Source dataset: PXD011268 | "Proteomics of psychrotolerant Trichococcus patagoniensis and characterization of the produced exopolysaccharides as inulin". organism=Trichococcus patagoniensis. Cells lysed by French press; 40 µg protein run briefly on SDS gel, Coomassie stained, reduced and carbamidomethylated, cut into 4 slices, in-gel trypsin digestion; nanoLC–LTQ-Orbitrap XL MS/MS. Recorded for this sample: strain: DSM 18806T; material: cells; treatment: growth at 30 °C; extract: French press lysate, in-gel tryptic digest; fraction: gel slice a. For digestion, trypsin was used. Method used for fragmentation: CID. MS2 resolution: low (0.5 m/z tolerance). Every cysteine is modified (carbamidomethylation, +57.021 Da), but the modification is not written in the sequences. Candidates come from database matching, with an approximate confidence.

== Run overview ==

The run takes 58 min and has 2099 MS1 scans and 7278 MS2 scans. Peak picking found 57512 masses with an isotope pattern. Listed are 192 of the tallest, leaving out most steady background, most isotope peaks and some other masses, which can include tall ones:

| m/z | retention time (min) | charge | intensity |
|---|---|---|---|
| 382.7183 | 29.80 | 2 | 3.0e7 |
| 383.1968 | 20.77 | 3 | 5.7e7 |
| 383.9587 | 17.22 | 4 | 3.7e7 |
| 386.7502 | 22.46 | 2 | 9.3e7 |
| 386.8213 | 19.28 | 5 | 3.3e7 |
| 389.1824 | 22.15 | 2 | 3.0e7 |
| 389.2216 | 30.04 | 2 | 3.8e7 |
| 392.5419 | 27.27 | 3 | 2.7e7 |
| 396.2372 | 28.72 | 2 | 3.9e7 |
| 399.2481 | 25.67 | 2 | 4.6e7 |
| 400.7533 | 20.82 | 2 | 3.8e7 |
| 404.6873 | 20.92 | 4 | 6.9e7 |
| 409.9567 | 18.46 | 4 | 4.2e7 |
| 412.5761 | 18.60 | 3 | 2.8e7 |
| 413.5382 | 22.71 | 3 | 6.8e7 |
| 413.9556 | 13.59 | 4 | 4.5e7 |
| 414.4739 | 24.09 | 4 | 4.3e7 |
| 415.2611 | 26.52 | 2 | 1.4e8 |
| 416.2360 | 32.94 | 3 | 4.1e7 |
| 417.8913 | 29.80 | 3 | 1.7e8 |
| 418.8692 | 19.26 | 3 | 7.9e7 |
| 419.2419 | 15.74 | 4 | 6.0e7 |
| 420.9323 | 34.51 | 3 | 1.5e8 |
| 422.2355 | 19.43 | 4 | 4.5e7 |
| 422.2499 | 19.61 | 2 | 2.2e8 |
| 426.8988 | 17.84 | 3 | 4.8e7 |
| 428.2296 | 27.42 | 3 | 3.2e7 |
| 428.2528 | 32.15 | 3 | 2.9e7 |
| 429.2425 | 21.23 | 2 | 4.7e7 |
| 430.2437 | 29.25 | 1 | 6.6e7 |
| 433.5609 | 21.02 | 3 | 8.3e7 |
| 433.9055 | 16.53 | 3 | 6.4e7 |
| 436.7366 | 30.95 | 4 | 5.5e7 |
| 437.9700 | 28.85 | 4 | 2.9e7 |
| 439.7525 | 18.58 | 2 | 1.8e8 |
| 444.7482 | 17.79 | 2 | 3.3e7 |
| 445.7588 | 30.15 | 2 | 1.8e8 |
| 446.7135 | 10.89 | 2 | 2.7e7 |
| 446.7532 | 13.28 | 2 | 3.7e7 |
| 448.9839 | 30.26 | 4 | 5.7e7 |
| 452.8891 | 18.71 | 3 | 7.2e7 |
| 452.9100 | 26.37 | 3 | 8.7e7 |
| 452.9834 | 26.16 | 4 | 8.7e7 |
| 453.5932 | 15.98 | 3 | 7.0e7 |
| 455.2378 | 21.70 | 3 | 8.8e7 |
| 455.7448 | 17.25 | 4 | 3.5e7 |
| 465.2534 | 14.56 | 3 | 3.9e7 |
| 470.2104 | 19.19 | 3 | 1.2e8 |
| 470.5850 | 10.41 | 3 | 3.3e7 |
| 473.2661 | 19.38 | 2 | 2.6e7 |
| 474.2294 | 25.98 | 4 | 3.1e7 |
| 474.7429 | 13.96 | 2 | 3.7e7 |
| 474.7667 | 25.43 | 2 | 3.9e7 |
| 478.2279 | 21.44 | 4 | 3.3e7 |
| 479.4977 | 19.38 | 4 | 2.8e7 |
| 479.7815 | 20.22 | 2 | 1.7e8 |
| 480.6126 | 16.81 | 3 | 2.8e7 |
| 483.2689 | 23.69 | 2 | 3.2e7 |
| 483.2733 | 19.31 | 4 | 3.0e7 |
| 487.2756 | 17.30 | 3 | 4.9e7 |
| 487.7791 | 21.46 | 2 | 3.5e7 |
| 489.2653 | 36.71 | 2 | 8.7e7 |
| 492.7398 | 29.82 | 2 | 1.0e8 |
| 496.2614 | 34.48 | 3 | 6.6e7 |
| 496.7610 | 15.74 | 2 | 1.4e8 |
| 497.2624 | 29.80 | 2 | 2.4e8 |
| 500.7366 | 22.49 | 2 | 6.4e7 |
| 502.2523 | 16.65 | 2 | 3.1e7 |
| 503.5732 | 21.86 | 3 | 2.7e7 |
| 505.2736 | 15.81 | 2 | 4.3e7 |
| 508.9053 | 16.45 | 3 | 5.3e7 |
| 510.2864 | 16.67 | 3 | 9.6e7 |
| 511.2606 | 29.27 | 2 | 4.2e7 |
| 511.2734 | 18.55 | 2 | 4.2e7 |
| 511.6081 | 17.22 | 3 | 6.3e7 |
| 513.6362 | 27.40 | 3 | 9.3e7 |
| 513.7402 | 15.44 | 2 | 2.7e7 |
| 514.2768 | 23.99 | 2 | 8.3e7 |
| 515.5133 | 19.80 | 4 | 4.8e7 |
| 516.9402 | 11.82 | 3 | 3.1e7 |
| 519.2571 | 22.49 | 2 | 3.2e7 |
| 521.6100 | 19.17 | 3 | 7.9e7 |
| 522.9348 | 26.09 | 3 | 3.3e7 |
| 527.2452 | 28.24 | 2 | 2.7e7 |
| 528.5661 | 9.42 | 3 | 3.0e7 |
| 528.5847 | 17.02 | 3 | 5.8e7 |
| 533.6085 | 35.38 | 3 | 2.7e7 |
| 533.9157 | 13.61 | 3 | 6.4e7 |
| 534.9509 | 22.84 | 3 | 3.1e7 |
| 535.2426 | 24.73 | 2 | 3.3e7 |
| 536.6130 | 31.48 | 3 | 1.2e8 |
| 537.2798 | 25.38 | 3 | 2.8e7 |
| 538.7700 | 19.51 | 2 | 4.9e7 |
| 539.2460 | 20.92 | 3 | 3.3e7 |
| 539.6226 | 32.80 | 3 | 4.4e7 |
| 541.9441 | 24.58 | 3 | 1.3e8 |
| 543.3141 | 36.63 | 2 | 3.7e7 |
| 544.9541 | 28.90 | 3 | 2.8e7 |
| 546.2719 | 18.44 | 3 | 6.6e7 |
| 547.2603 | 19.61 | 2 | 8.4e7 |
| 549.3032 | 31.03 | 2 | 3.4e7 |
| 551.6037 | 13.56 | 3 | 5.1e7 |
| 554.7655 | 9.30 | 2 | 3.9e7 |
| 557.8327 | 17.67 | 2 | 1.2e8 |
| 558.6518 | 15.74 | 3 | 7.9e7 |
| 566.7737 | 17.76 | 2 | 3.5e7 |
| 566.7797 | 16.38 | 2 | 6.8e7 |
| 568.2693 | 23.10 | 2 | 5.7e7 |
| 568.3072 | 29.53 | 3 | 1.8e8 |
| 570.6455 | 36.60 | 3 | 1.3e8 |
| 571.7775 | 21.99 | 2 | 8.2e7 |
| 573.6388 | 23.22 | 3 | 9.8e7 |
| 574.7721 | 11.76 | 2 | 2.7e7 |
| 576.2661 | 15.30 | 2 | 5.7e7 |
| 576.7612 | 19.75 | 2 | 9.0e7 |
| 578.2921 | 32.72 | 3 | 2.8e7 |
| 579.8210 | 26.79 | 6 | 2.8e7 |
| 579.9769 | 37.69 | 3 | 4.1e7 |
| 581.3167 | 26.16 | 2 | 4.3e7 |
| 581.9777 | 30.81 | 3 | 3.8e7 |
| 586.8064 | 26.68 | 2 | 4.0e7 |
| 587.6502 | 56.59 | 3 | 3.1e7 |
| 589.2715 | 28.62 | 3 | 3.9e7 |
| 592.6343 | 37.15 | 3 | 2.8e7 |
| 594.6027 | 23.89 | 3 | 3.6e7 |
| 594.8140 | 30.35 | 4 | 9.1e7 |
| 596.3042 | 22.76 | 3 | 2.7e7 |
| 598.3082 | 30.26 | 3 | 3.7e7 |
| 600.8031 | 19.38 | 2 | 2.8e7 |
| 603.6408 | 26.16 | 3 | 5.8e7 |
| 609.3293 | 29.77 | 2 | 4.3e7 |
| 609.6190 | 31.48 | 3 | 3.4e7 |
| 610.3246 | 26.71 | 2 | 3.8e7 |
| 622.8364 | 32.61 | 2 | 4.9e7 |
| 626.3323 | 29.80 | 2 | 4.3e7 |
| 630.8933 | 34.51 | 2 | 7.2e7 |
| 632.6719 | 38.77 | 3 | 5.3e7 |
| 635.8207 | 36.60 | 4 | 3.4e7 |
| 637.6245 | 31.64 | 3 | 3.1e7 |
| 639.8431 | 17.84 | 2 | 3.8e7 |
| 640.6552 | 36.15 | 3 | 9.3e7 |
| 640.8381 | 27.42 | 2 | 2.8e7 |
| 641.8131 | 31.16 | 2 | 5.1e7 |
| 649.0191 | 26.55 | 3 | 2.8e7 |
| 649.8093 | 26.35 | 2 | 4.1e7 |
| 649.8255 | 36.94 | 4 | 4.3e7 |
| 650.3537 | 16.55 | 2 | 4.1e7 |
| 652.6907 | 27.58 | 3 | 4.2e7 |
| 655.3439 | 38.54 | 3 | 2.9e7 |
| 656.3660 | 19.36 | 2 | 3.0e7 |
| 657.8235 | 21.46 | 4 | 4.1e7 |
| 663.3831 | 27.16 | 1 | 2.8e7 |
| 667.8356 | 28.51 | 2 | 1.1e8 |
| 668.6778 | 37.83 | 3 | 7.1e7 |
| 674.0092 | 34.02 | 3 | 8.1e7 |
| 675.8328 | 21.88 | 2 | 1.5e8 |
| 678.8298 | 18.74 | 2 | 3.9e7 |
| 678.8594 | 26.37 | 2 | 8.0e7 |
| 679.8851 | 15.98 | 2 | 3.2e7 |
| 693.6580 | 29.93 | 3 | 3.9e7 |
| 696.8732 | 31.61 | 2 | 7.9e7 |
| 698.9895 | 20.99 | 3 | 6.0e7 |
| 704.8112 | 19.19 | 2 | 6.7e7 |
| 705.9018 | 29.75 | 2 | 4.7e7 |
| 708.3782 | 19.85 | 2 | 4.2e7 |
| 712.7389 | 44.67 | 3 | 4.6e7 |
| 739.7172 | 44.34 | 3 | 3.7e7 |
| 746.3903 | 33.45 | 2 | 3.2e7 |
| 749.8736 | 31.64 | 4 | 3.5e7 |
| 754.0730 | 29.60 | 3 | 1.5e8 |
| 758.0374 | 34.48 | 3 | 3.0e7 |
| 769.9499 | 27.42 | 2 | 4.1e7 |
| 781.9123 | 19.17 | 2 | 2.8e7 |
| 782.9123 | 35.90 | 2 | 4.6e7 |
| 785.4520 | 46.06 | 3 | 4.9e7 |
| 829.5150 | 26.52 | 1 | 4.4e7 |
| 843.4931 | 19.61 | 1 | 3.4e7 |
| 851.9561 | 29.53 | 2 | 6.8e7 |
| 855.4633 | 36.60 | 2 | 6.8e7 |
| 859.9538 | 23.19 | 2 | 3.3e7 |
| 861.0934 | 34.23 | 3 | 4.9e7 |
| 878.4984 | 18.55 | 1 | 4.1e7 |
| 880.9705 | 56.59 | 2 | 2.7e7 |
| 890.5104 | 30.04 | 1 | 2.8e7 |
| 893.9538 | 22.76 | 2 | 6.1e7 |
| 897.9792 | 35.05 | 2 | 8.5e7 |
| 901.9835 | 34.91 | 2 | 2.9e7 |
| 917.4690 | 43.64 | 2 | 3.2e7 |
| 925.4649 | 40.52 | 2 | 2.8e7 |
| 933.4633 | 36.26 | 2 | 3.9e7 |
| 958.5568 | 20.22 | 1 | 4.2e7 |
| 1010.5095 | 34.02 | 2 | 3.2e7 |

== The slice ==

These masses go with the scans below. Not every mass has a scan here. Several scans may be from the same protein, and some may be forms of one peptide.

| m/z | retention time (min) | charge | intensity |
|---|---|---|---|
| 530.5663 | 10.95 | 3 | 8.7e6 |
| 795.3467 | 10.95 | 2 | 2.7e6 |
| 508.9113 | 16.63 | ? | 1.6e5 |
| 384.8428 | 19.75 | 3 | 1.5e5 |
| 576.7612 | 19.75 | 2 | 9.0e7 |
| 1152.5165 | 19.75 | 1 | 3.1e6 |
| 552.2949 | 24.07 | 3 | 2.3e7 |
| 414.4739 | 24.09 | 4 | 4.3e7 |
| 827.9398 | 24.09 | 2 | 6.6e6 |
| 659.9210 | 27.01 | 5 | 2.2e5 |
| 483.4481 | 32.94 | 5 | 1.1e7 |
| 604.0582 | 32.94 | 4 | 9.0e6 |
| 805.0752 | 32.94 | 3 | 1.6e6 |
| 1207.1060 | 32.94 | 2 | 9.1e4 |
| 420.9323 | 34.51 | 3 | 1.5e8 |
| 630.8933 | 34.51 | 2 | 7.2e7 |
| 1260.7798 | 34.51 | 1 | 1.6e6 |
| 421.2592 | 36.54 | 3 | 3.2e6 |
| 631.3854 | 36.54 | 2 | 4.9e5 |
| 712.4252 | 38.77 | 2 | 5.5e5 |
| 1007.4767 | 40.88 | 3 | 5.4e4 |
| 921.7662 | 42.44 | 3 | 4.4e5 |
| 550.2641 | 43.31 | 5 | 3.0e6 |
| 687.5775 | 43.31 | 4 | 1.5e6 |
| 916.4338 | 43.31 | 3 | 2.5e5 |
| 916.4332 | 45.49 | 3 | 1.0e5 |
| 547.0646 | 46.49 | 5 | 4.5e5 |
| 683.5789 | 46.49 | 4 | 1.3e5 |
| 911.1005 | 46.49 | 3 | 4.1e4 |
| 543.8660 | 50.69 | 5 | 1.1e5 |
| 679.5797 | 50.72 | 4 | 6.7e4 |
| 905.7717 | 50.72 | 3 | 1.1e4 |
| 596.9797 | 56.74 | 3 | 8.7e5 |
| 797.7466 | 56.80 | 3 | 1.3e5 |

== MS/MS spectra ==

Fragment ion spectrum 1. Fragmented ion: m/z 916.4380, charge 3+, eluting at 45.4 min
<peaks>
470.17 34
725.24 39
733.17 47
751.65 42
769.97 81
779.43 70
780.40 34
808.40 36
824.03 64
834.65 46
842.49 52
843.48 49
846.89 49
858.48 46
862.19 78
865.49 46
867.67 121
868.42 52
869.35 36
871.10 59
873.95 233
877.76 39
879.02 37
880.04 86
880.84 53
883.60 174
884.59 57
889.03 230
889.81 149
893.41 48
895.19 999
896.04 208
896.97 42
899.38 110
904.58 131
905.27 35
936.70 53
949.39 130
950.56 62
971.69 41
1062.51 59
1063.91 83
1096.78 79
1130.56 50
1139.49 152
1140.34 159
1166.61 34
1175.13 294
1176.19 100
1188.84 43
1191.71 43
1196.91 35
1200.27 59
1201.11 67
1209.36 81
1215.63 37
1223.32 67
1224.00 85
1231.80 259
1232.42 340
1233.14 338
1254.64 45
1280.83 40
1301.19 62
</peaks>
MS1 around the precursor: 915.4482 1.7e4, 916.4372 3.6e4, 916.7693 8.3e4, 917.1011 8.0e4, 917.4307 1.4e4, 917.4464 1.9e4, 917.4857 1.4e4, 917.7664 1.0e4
Ion assignments: 779.43 [y7], 949.39 [y9], 1062.51 [y10], 1209.36 [y11], 842.49 [y16 2+], 1139.49 [y22 2+], 1175.13 [y23 2+], 1231.80 [y24 2+], 470.17 [b4], 769.97 [b15 2+], 1096.78 [b21 2+], 1140.34 [b22 2+], 1196.91 [b23 2+], 867.67 [b25 3+ or y25 3+], 780.40 [y7 isotope], 950.56 [y9 isotope]
Ranking:
#1 M[Oxidation]HNASTM[Oxidation]AGMAFANAFLGISHSIAHK, 0.80
#2 M[Oxidation]HNASTMAGM[Oxidation]AFANAFLGISHSIAHK, 0.15
Too few site-determining ions to place the modification firmly.
Protein: Aldehyde-alcohol dehydrogenase (C8U37_1337, A0A2T5I843)

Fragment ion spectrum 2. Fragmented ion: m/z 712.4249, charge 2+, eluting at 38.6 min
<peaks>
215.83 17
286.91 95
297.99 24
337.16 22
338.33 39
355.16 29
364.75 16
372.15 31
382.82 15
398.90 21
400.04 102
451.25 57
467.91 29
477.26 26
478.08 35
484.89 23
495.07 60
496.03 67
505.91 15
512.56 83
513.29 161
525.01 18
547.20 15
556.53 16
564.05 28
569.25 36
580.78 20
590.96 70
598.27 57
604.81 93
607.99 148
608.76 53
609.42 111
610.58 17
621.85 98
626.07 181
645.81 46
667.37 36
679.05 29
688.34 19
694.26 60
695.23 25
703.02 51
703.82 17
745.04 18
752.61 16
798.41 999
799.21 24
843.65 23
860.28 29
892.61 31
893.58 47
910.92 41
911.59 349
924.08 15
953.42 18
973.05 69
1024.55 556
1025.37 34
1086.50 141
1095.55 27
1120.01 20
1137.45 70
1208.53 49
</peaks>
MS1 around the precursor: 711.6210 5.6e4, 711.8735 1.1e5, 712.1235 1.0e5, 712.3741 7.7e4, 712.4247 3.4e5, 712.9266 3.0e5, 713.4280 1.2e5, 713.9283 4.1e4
Ion assignments: 451.25 [y3], 564.05 [y4], 798.41 [y6], 911.59 [y7], 1024.55 [y8], 512.56 [y8 2+], 1137.45 [y9], 569.25 [y9 2+], 1208.53 [y10], 604.81 [y10 2+], 286.91 [b3], 400.04 [b4], 513.29 [b5], 626.07 [b6], 860.28 [b8], 1086.50 [b10], 621.85 [b11 2+], 495.07 [b5-H2O], 496.03 [b5-NH3], 607.99 [b6-H2O], 372.15 [a4], 598.27 [a6], 1025.37 [y8 isotope]
Ranking:
#1 TNAILLPHIIRY, 0.99
Protein: Aldehyde-alcohol dehydrogenase (C8U37_1337, A0A2T5I843)

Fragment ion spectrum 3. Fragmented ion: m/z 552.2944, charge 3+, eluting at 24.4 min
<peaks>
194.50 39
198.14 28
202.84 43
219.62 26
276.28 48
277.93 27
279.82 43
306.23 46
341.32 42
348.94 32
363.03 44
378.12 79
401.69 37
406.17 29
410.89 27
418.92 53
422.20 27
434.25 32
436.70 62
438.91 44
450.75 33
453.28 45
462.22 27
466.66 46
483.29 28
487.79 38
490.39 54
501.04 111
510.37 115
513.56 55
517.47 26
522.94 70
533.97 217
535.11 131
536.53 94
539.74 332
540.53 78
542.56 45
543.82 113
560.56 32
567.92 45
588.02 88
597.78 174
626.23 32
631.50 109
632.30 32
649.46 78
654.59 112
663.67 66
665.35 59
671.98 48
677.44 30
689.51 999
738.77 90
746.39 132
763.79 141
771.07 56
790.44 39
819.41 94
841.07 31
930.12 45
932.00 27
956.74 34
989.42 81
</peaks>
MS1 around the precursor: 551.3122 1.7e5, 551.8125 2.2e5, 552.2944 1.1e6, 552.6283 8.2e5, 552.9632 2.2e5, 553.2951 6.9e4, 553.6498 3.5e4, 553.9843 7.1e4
Ion assignments: 539.74 [y9 2+], 597.78 [y10 2+], 689.51 [y12 2+], 462.22 [b4]
Ranking:
#1 YNAIDPQKHALWAK, 0.99
Protein: Aldehyde-alcohol dehydrogenase (C8U37_1337, A0A2T5I843)

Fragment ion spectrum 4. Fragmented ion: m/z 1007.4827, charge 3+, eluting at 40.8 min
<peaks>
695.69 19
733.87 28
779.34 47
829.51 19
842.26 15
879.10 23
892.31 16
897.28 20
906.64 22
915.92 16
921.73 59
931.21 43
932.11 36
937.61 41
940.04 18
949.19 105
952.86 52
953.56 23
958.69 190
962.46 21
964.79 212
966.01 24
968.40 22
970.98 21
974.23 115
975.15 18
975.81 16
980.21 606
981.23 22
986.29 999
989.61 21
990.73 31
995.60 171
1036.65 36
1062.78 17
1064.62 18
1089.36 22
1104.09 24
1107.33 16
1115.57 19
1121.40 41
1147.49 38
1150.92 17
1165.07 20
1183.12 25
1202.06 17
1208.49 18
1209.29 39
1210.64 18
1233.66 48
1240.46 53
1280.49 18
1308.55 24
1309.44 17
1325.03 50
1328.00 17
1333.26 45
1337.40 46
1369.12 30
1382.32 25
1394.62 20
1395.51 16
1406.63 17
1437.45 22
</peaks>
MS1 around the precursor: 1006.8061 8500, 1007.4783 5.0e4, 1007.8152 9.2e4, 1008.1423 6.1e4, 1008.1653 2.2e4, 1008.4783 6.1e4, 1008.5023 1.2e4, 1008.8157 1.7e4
Ion assignments: 779.34 [y7], 949.19 [y9], 1104.09 [y21 2+], 1147.49 [y22 2+], 1183.12 [y23 2+], 1308.55 [y25 2+], 964.79 [y27 3+], 1337.40 [b12], 980.21 [b18 2+], 1121.40 [b21 2+], 1165.07 [b22 2+], 1369.12 [b26 2+], 958.69 [b27 3+ or y27-H2O 3+]
Ranking:
#1 EKM[Oxidation]HNASTMAGM[Dioxidation]AFANAFLGISHSIAHK, 0.50
#2 EKM[Oxidation]HNASTM[Dioxidation]AGMAFANAFLGISHSIAHK, 0.35
#3 none of these, 0.15
Too few site-determining ions to place the modification firmly.
Protein: Aldehyde-alcohol dehydrogenase (C8U37_1337, A0A2T5I843)

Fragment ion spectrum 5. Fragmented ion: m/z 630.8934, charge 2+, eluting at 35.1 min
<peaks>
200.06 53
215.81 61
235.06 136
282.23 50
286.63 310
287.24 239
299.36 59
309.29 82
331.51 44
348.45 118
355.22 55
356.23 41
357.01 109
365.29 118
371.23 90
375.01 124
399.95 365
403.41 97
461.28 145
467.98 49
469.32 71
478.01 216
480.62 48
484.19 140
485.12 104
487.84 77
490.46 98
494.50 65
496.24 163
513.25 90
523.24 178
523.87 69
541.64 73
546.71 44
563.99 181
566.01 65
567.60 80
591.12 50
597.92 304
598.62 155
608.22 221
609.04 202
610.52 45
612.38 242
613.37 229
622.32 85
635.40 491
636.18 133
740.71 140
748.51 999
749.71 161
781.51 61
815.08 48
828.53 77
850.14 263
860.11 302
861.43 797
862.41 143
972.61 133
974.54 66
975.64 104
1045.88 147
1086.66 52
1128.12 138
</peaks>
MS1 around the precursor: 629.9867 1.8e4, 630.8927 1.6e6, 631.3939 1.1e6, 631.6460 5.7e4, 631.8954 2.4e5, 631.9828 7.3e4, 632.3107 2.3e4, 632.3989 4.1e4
Compared with scan 2, this peptide measures about 163.06 Da lighter. Recurring here: that scan's b3, b4, b5 and b10. Shifted by that mass: scan 2's y6 to 635.40 (y5 here), y7 to 748.51 (y6 here), y8 to 861.43 (y7 here), y9 to 974.54 (y8 here), y10 to 1045.88 (y9 here).
Ion assignments: 635.40 [y5], 748.51 [y6], 375.01 [y6 2+], 861.43 [y7], 974.54 [y8], 1045.88 [y9], 287.24 [b3], 399.95 [b4], 513.25 [b5], 1086.66 [b10], 496.24 [b5-NH3], 749.71 [y6 isotope], 862.41 [y7 isotope]
Ranking:
#1 TNAILLPHIIR, 0.99
Protein: Aldehyde-alcohol dehydrogenase (C8U37_1337, A0A2T5I843)

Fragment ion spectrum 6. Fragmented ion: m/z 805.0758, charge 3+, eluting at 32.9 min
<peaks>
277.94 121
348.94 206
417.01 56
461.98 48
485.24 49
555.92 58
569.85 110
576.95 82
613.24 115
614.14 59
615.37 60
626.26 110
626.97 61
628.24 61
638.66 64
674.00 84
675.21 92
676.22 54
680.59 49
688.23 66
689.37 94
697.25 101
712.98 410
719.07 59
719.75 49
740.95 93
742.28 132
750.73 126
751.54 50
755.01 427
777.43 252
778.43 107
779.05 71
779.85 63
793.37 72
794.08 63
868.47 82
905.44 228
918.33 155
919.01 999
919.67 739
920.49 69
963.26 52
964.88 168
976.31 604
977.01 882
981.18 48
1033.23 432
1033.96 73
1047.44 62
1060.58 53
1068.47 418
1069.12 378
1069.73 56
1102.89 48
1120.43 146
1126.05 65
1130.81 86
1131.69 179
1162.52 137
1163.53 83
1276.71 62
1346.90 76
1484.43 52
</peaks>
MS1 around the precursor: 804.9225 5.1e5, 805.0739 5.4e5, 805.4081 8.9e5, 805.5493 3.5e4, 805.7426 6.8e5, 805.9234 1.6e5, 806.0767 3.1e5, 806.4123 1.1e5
Relative to scan 3, the neutral mass is about 758.34 Da heavier. Shared peaks include scan 3's b4. Shifted by that mass, divided by the ion's charge: scan 3's y9 2+ to 919.01 (y14 2+ here), y12 2+ to 1068.47 (y17 2+ here).
Ion assignments: 485.24 [y3], 777.43 [y5], 905.44 [y6], 976.31 [y7], 1162.52 [y8], 674.00 [y10 2+], 742.28 [y11 2+], 919.01 [y14 2+], 613.24 [y14 3+], 1033.23 [y16 2+], 689.37 [y16 3+], 1068.47 [y17 2+], 712.98 [y17 3+], 750.73 [y18 3+], 277.94 [b2], 348.94 [b3], 461.98 [b4], 576.95 [b5], 569.85 [b10 2+], 626.26 [b11 2+], 755.01 [b13 2+], 964.88 [b16 2+], 1120.43 [b18 2+ or b10-H2O], 778.43 [y5 isotope], 1163.53 [y8 isotope]
Ranking:
#1 YNAIDPQKHALWAKYEYFR, 0.99
Protein: Aldehyde-alcohol dehydrogenase (C8U37_1337, A0A2T5I843)

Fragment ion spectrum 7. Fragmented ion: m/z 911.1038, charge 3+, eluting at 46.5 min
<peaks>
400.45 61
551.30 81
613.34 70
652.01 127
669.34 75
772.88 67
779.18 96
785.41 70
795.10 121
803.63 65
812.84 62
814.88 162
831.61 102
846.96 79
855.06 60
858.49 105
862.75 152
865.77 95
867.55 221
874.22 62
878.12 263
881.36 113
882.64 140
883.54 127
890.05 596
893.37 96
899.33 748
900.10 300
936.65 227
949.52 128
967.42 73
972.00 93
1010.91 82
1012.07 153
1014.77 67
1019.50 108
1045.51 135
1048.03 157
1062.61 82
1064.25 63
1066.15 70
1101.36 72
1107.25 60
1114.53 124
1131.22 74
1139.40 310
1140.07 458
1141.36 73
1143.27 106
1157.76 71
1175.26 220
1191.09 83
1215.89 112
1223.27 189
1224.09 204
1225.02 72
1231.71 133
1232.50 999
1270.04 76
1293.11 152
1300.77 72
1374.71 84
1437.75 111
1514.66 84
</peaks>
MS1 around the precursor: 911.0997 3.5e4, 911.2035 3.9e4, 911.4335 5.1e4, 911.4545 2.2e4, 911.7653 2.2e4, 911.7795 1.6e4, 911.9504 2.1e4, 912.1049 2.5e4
Ion assignments: 779.18 [y7], 949.52 [y9], 1062.61 [y10], 936.65 [y18 2+], 972.00 [y19 2+], 1139.40 [y22 2+], 1175.26 [y23 2+], 1232.50 [y24 2+], 1300.77 [y25 2+], 867.55 [y25 3+], 669.34 [b13 2+], 1293.11 [b25 2+], 862.75 [b25 3+], 1223.27 [y24-H2O 2+], 1101.36 [b11-H2O], 1045.51 [y20 2+ or y10-NH3]
Ranking:
#1 MHNASTM[Oxidation]AGMAFANAFLGISHSIAHK, 0.90
Protein: Aldehyde-alcohol dehydrogenase (C8U37_1337, A0A2T5I843)

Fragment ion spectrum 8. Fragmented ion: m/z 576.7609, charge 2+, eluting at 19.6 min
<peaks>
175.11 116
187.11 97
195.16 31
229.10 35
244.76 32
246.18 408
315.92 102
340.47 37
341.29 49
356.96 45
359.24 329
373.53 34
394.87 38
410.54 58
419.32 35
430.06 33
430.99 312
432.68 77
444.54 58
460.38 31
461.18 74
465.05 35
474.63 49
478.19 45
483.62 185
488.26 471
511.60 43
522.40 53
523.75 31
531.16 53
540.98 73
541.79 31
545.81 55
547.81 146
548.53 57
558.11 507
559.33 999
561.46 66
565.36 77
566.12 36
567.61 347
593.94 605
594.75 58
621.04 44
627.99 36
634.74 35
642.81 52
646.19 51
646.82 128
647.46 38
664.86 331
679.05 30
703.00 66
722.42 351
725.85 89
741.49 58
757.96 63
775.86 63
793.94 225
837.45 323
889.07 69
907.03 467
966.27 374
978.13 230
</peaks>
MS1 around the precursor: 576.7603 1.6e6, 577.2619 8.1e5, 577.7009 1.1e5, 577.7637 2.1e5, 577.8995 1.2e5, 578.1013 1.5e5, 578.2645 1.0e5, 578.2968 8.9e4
Ion assignments: 175.11 [y1], 246.18 [y2], 359.24 [y3], 488.26 [y4], 559.33 [y5], 722.42 [y6], 837.45 [y7], 966.27 [y8], 483.62 [y8 2+], 187.11 [b2], 315.92 [b3], 430.99 [b4], 593.94 [b5], 793.94 [b7], 978.13 [b9], 229.10 [y2-NH3], 567.61 [prec-H2O 2+], 594.75 [b5 isotope]
Ranking:
#1 ADEDYAEIAR, 0.99
Protein: Aldehyde-alcohol dehydrogenase (C8U37_1337, A0A2T5I843)

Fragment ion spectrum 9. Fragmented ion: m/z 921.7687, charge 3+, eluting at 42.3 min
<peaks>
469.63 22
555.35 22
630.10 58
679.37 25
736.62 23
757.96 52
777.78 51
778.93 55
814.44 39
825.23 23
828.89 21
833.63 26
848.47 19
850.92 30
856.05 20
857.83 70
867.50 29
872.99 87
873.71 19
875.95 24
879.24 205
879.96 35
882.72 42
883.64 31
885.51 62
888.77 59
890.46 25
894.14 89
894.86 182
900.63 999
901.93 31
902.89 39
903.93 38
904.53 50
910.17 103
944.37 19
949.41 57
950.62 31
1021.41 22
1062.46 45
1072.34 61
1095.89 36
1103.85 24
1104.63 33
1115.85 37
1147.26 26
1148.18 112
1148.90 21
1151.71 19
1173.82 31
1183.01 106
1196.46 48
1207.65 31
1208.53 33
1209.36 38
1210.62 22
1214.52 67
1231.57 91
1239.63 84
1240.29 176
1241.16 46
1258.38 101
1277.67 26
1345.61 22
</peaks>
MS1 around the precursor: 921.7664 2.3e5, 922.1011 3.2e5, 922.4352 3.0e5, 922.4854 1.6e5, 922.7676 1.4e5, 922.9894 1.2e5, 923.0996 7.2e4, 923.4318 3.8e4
Ion assignments: 555.35 [y5], 1062.46 [y10], 1183.01 [y23 2+], 777.78 [b15 2+], 872.99 [y25 3+ or b25 3+], 1240.29 [y24 2+ or b24 2+]
Ranking:
#1 M[Oxidation]HNASTM[Dioxidation]AGMAFANAFLGISHSIAHK, 0.20
#2 M[Oxidation]HNASTMAGM[Dioxidation]AFANAFLGISHSIAHK, 0.15
#3 none of these, 0.65
Too few site-determining ions to place the modification firmly.
Protein: Aldehyde-alcohol dehydrogenase (C8U37_1337, A0A2T5I843), if the peptide is right

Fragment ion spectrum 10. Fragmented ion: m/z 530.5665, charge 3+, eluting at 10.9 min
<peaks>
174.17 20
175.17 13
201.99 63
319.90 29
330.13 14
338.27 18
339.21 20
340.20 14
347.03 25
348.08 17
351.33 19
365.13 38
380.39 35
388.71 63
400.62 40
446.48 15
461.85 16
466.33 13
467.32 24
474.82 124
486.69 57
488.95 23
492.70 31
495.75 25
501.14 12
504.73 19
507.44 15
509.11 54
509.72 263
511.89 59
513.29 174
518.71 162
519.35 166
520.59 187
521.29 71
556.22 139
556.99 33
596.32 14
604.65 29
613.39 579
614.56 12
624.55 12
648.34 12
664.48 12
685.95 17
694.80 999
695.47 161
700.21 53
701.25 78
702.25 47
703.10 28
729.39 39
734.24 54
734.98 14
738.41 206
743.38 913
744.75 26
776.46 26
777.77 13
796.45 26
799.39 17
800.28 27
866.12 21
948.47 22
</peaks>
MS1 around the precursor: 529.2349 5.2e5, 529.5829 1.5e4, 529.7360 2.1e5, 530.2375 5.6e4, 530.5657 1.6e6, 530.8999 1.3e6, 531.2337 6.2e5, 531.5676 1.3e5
Ion assignments: 519.35 [y4], 776.46 [y6], 388.71 [y6 2+], 948.47 [y8], 474.82 [y8 2+], 556.22 [y9 2+], 613.39 [y10 2+], 694.80 [y11 2+], 738.41 [y12 2+], 201.99 [b2], 365.13 [b3], 347.03 [b3-H2O], 174.17 [a2]
Ranking:
#1 NSYNYGDQESREK, 0.99
Protein: Aldehyde-alcohol dehydrogenase (C8U37_1337, A0A2T5I843)

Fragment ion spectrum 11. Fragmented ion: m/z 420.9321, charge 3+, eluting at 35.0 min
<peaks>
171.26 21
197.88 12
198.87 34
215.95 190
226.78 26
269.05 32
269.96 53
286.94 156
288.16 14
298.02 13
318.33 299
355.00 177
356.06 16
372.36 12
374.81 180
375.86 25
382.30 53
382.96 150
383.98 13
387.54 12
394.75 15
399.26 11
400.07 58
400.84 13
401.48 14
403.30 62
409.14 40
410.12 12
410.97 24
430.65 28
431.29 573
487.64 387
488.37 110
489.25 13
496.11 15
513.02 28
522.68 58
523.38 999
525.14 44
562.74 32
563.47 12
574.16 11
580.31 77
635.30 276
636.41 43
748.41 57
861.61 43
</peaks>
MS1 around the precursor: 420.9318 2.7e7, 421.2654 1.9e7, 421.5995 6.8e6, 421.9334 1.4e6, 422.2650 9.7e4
The same neutral mass as scan 5, in a different charge state and at about the same time. Recurring here: that scan's b3, b4, y5, y6, y6 2+ and y7.
Ion assignments: 635.30 [y5], 318.33 [y5 2+], 748.41 [y6], 374.81 [y6 2+], 861.61 [y7], 431.29 [y7 2+], 523.38 [y9 2+], 580.31 [y10 2+], 215.95 [b2], 286.94 [b3], 400.07 [b4], 430.65 [b8 2+], 269.05 [b3-H2O], 487.64 [y8 2+ or b9 2+], 636.41 [y5 isotope]
Ranking:
#1 TNAILLPHIIR, 0.99
Protein: Aldehyde-alcohol dehydrogenase (C8U37_1337, A0A2T5I843)

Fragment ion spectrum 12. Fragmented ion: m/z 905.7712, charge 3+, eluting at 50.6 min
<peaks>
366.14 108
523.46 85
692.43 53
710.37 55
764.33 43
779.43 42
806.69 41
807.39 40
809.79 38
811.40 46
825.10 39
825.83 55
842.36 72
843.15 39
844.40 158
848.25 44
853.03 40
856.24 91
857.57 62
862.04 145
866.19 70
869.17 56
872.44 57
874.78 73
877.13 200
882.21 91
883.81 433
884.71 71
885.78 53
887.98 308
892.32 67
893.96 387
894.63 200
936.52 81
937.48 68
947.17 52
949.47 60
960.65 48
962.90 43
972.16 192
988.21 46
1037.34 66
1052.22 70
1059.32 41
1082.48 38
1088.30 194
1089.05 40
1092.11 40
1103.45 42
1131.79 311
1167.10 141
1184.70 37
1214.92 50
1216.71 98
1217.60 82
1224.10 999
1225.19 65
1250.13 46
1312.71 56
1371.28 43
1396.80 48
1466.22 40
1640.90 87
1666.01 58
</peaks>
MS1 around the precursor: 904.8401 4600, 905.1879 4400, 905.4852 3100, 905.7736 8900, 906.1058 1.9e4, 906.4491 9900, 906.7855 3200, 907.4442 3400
Relative to scan 7, the neutral mass is about 16.00 Da lighter. Shared peaks include that scan's y7, y9, y18 2+ and y19 2+. Shifted by that mass, divided by the ion's charge: that scan's y22 2+ to 1131.79, y23 2+ to 1167.10, y24 2+ to 1224.10, y25 3+ to 862.04.
Ion assignments: 692.43 [y6], 779.43 [y7], 892.32 [y8], 949.47 [y9], 842.36 [y16 2+], 936.52 [y18 2+], 972.16 [y19 2+], 1088.30 [y21 2+], 1131.79 [y22 2+], 1167.10 [y23 2+], 1224.10 [y24 2+], 862.04 [y25 3+], 844.40 [b8], 1103.45 [b11], 883.81 [b17 2+], 1216.71 [b24 2+], 856.24 [y25-H2O 3+], 366.14 [b3-NH3]
Ranking:
#1 MHNASTMAGMAFANAFLGISHSIAHK, 0.99
Protein: Aldehyde-alcohol dehydrogenase (C8U37_1337, A0A2T5I843)

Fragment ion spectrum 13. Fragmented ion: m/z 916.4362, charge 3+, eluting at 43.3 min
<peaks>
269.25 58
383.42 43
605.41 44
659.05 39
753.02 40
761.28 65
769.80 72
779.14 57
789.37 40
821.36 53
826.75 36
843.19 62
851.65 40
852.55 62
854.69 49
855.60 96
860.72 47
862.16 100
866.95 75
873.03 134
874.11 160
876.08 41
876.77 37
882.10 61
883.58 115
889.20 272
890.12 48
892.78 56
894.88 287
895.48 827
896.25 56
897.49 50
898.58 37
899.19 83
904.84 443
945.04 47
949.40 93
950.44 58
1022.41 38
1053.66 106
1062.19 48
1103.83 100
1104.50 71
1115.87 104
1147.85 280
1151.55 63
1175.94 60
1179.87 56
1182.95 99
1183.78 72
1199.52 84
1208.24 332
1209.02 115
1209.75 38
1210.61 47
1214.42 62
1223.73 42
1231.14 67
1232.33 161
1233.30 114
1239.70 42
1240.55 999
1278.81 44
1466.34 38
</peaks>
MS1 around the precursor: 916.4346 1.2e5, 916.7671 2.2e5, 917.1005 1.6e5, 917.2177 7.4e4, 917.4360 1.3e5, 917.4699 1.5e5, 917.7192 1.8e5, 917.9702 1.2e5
Relative to scan 7, the neutral mass is about 16.00 Da heavier. Shared peaks include scan 7's y9. Shifted by that mass, divided by the ion's charge: scan 7's y22 2+ to 1147.85, y23 2+ to 1182.95, y24 2+ to 1240.55, y25 3+ to 873.03.
Ion assignments: 949.40 [y9], 1209.75 [y11], 1053.66 [y20 2+], 1103.83 [y21 2+], 1147.85 [y22 2+], 1182.95 [y23 2+], 1240.55 [y24 2+], 873.03 [y25 3+], 269.25 [b2], 789.37 [b7], 769.80 [b15 2+], 950.44 [y9 isotope]
Ranking:
#1 MHNASTM[Oxidation]AGM[Oxidation]AFANAFLGISHSIAHK, 0.98
Protein: Aldehyde-alcohol dehydrogenase (C8U37_1337, A0A2T5I843)

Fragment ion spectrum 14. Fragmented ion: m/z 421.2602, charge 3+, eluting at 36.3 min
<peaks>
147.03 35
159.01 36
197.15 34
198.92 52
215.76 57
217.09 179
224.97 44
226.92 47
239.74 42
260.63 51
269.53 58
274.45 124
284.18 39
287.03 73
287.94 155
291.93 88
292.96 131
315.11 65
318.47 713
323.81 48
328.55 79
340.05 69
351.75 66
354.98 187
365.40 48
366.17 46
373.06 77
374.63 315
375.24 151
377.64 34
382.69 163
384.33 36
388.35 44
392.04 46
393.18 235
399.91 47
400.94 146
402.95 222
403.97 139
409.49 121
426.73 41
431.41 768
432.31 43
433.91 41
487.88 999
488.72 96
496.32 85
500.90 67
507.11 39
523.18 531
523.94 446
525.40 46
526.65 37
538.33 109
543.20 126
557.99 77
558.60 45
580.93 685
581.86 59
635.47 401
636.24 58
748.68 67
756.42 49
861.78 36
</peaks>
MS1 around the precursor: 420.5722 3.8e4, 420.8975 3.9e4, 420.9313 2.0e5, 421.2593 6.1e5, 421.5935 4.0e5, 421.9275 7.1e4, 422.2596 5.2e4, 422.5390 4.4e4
Relative to scan 11, this peptide measures about 0.98 Da heavier. The peaks in common include scan 11's y5, y5 2+, y6 2+ and y9 2+.
Ion assignments: 538.33 [y4], 635.47 [y5], 318.47 [y5 2+], 374.63 [y6 2+], 523.18 [y9 2+], 580.93 [y10 2+], 217.09 [b2], 198.92 [b2-H2O], 287.94 [b3 or y2], 400.94 [b4 or y3], 431.41 [y7 2+ or b8 2+], 487.88 [y8 2+ or b9 2+]
Ranking:
#1 TN[Deamidated]AILLPHIIR, 0.90
Protein: Aldehyde-alcohol dehydrogenase (C8U37_1337, A0A2T5I843)

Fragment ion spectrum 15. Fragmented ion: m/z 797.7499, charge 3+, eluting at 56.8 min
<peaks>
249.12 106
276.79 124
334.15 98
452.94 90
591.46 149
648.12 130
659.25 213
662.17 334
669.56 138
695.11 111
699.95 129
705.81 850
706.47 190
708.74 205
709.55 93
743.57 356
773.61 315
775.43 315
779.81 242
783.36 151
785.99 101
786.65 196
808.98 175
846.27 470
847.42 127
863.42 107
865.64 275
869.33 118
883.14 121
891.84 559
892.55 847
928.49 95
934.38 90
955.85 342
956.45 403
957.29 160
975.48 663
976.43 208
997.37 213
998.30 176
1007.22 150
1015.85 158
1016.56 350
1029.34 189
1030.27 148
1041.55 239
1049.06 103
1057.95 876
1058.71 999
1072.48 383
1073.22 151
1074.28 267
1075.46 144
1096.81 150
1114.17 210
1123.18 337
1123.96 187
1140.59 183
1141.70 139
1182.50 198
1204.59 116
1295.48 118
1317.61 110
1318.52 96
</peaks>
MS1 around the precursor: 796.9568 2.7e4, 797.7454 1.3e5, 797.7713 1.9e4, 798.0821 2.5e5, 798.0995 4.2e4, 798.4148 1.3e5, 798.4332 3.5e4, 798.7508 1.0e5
Ion assignments: -
Ranking: unassigned

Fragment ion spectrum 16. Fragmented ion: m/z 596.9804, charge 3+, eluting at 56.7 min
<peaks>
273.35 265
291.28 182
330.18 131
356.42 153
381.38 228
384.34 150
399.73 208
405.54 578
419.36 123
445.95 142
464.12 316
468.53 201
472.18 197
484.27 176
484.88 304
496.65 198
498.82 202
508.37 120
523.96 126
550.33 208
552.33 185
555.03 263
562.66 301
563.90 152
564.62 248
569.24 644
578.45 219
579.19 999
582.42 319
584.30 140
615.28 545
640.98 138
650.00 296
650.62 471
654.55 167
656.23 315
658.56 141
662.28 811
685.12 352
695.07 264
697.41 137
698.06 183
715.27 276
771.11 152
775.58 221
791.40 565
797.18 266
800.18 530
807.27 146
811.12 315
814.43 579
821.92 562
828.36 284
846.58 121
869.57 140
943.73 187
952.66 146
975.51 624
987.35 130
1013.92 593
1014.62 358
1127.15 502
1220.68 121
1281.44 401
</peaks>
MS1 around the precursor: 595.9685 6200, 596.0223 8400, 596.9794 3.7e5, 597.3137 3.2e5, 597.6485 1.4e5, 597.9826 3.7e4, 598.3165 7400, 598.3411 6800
Ion assignments: 662.28 [y6], 775.58 [y7], 846.58 [y8], 975.51 [y9], 715.27 [b7], 814.43 [b8], 1014.62 [b10], 564.62 [b11 2+], 650.62 [b13 2+], 821.92 [b16 2+], 584.30 [b6-H2O], 498.82 [b10-H2O 2+], 472.18 [b9 2+ or y4-H2O]
Ranking:
#1 GNTT[Formyl]AELVEALATEITK, 0.20
#2 GNT[Formyl]TAELVEALATEITK, 0.20
#3 none of these, 0.60
Too few site-determining ions to place the modification firmly.
Protein: Aldehyde-alcohol dehydrogenase (C8U37_1337, A0A2T5I843), if the peptide is right

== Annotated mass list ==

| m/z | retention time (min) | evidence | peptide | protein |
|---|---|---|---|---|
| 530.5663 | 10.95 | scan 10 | NSYNYGDQESREK | Aldehyde-alcohol dehydrogenase (A0A2T5I843) |
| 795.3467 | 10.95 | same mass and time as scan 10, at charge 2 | NSYNYGDQESREK | Aldehyde-alcohol dehydrogenase (A0A2T5I843) |
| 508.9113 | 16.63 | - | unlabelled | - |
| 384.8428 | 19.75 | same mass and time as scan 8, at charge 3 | ADEDYAEIAR | Aldehyde-alcohol dehydrogenase (A0A2T5I843) |
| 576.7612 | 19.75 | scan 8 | ADEDYAEIAR | Aldehyde-alcohol dehydrogenase (A0A2T5I843) |
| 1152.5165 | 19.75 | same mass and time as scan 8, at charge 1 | ADEDYAEIAR | Aldehyde-alcohol dehydrogenase (A0A2T5I843) |
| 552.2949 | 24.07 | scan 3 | YNAIDPQKHALWAK | Aldehyde-alcohol dehydrogenase (A0A2T5I843) |
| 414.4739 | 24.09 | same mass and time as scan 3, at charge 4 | YNAIDPQKHALWAK | Aldehyde-alcohol dehydrogenase (A0A2T5I843) |
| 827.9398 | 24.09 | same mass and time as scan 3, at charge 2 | YNAIDPQKHALWAK | Aldehyde-alcohol dehydrogenase (A0A2T5I843) |
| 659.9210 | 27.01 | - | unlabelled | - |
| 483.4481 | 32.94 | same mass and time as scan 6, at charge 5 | YNAIDPQKHALWAKYEYFR | Aldehyde-alcohol dehydrogenase (A0A2T5I843) |
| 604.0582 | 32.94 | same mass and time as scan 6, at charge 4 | YNAIDPQKHALWAKYEYFR | Aldehyde-alcohol dehydrogenase (A0A2T5I843) |
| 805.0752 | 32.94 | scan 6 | YNAIDPQKHALWAKYEYFR | Aldehyde-alcohol dehydrogenase (A0A2T5I843) |
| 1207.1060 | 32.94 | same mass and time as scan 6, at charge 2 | YNAIDPQKHALWAKYEYFR | Aldehyde-alcohol dehydrogenase (A0A2T5I843) |
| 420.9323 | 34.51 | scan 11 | TNAILLPHIIR | Aldehyde-alcohol dehydrogenase (A0A2T5I843) |
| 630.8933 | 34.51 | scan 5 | TNAILLPHIIR | Aldehyde-alcohol dehydrogenase (A0A2T5I843) |
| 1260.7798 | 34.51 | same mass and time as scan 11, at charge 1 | TNAILLPHIIR | Aldehyde-alcohol dehydrogenase (A0A2T5I843) |
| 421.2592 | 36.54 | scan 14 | TN[Deamidated]AILLPHIIR | Aldehyde-alcohol dehydrogenase (A0A2T5I843) |
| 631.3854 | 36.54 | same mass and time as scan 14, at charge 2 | TN[Deamidated]AILLPHIIR | Aldehyde-alcohol dehydrogenase (A0A2T5I843) |
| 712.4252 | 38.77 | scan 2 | TNAILLPHIIRY | Aldehyde-alcohol dehydrogenase (A0A2T5I843) |
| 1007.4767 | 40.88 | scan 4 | EKM[Oxidation]HNASTMAGM[Dioxidation]AFANAFLGISHSIAHK (site uncertain) | Aldehyde-alcohol dehydrogenase (A0A2T5I843) |
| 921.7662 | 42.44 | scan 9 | M[Oxidation]HNASTM[Dioxidation]AGMAFANAFLGISHSIAHK (only a guess) | Aldehyde-alcohol dehydrogenase (A0A2T5I843), if the peptide is right |
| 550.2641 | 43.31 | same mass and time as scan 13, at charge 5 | MHNASTM[Oxidation]AGM[Oxidation]AFANAFLGISHSIAHK | Aldehyde-alcohol dehydrogenase (A0A2T5I843) |
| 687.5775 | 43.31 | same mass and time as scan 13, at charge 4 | MHNASTM[Oxidation]AGM[Oxidation]AFANAFLGISHSIAHK | Aldehyde-alcohol dehydrogenase (A0A2T5I843) |
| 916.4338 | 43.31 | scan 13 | MHNASTM[Oxidation]AGM[Oxidation]AFANAFLGISHSIAHK | Aldehyde-alcohol dehydrogenase (A0A2T5I843) |
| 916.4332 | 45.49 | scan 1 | M[Oxidation]HNASTM[Oxidation]AGMAFANAFLGISHSIAHK (site uncertain) | Aldehyde-alcohol dehydrogenase (A0A2T5I843) |
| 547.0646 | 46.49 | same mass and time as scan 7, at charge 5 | MHNASTM[Oxidation]AGMAFANAFLGISHSIAHK | Aldehyde-alcohol dehydrogenase (A0A2T5I843) |
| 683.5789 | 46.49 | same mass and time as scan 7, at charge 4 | MHNASTM[Oxidation]AGMAFANAFLGISHSIAHK | Aldehyde-alcohol dehydrogenase (A0A2T5I843) |
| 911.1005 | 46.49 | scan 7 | MHNASTM[Oxidation]AGMAFANAFLGISHSIAHK | Aldehyde-alcohol dehydrogenase (A0A2T5I843) |
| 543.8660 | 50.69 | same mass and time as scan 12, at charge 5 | MHNASTMAGMAFANAFLGISHSIAHK | Aldehyde-alcohol dehydrogenase (A0A2T5I843) |
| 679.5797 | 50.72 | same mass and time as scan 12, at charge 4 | MHNASTMAGMAFANAFLGISHSIAHK | Aldehyde-alcohol dehydrogenase (A0A2T5I843) |
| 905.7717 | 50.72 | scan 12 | MHNASTMAGMAFANAFLGISHSIAHK | Aldehyde-alcohol dehydrogenase (A0A2T5I843) |
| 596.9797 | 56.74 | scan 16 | GNTT[Formyl]AELVEALATEITK (only a guess) | Aldehyde-alcohol dehydrogenase (A0A2T5I843), if the peptide is right |
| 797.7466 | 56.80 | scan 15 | unlabelled | - |

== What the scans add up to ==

- Scans 1, 2, 3, 4, 5, 6, 7, 8, 10, 11, 12, 13 and 14: 8 peptides of Aldehyde-alcohol dehydrogenase (C8U37_1337, A0A2T5I843). These scans cover residues 696-734 and 746-785 of its 867 residues. Scans 9 and 16 may belong here too.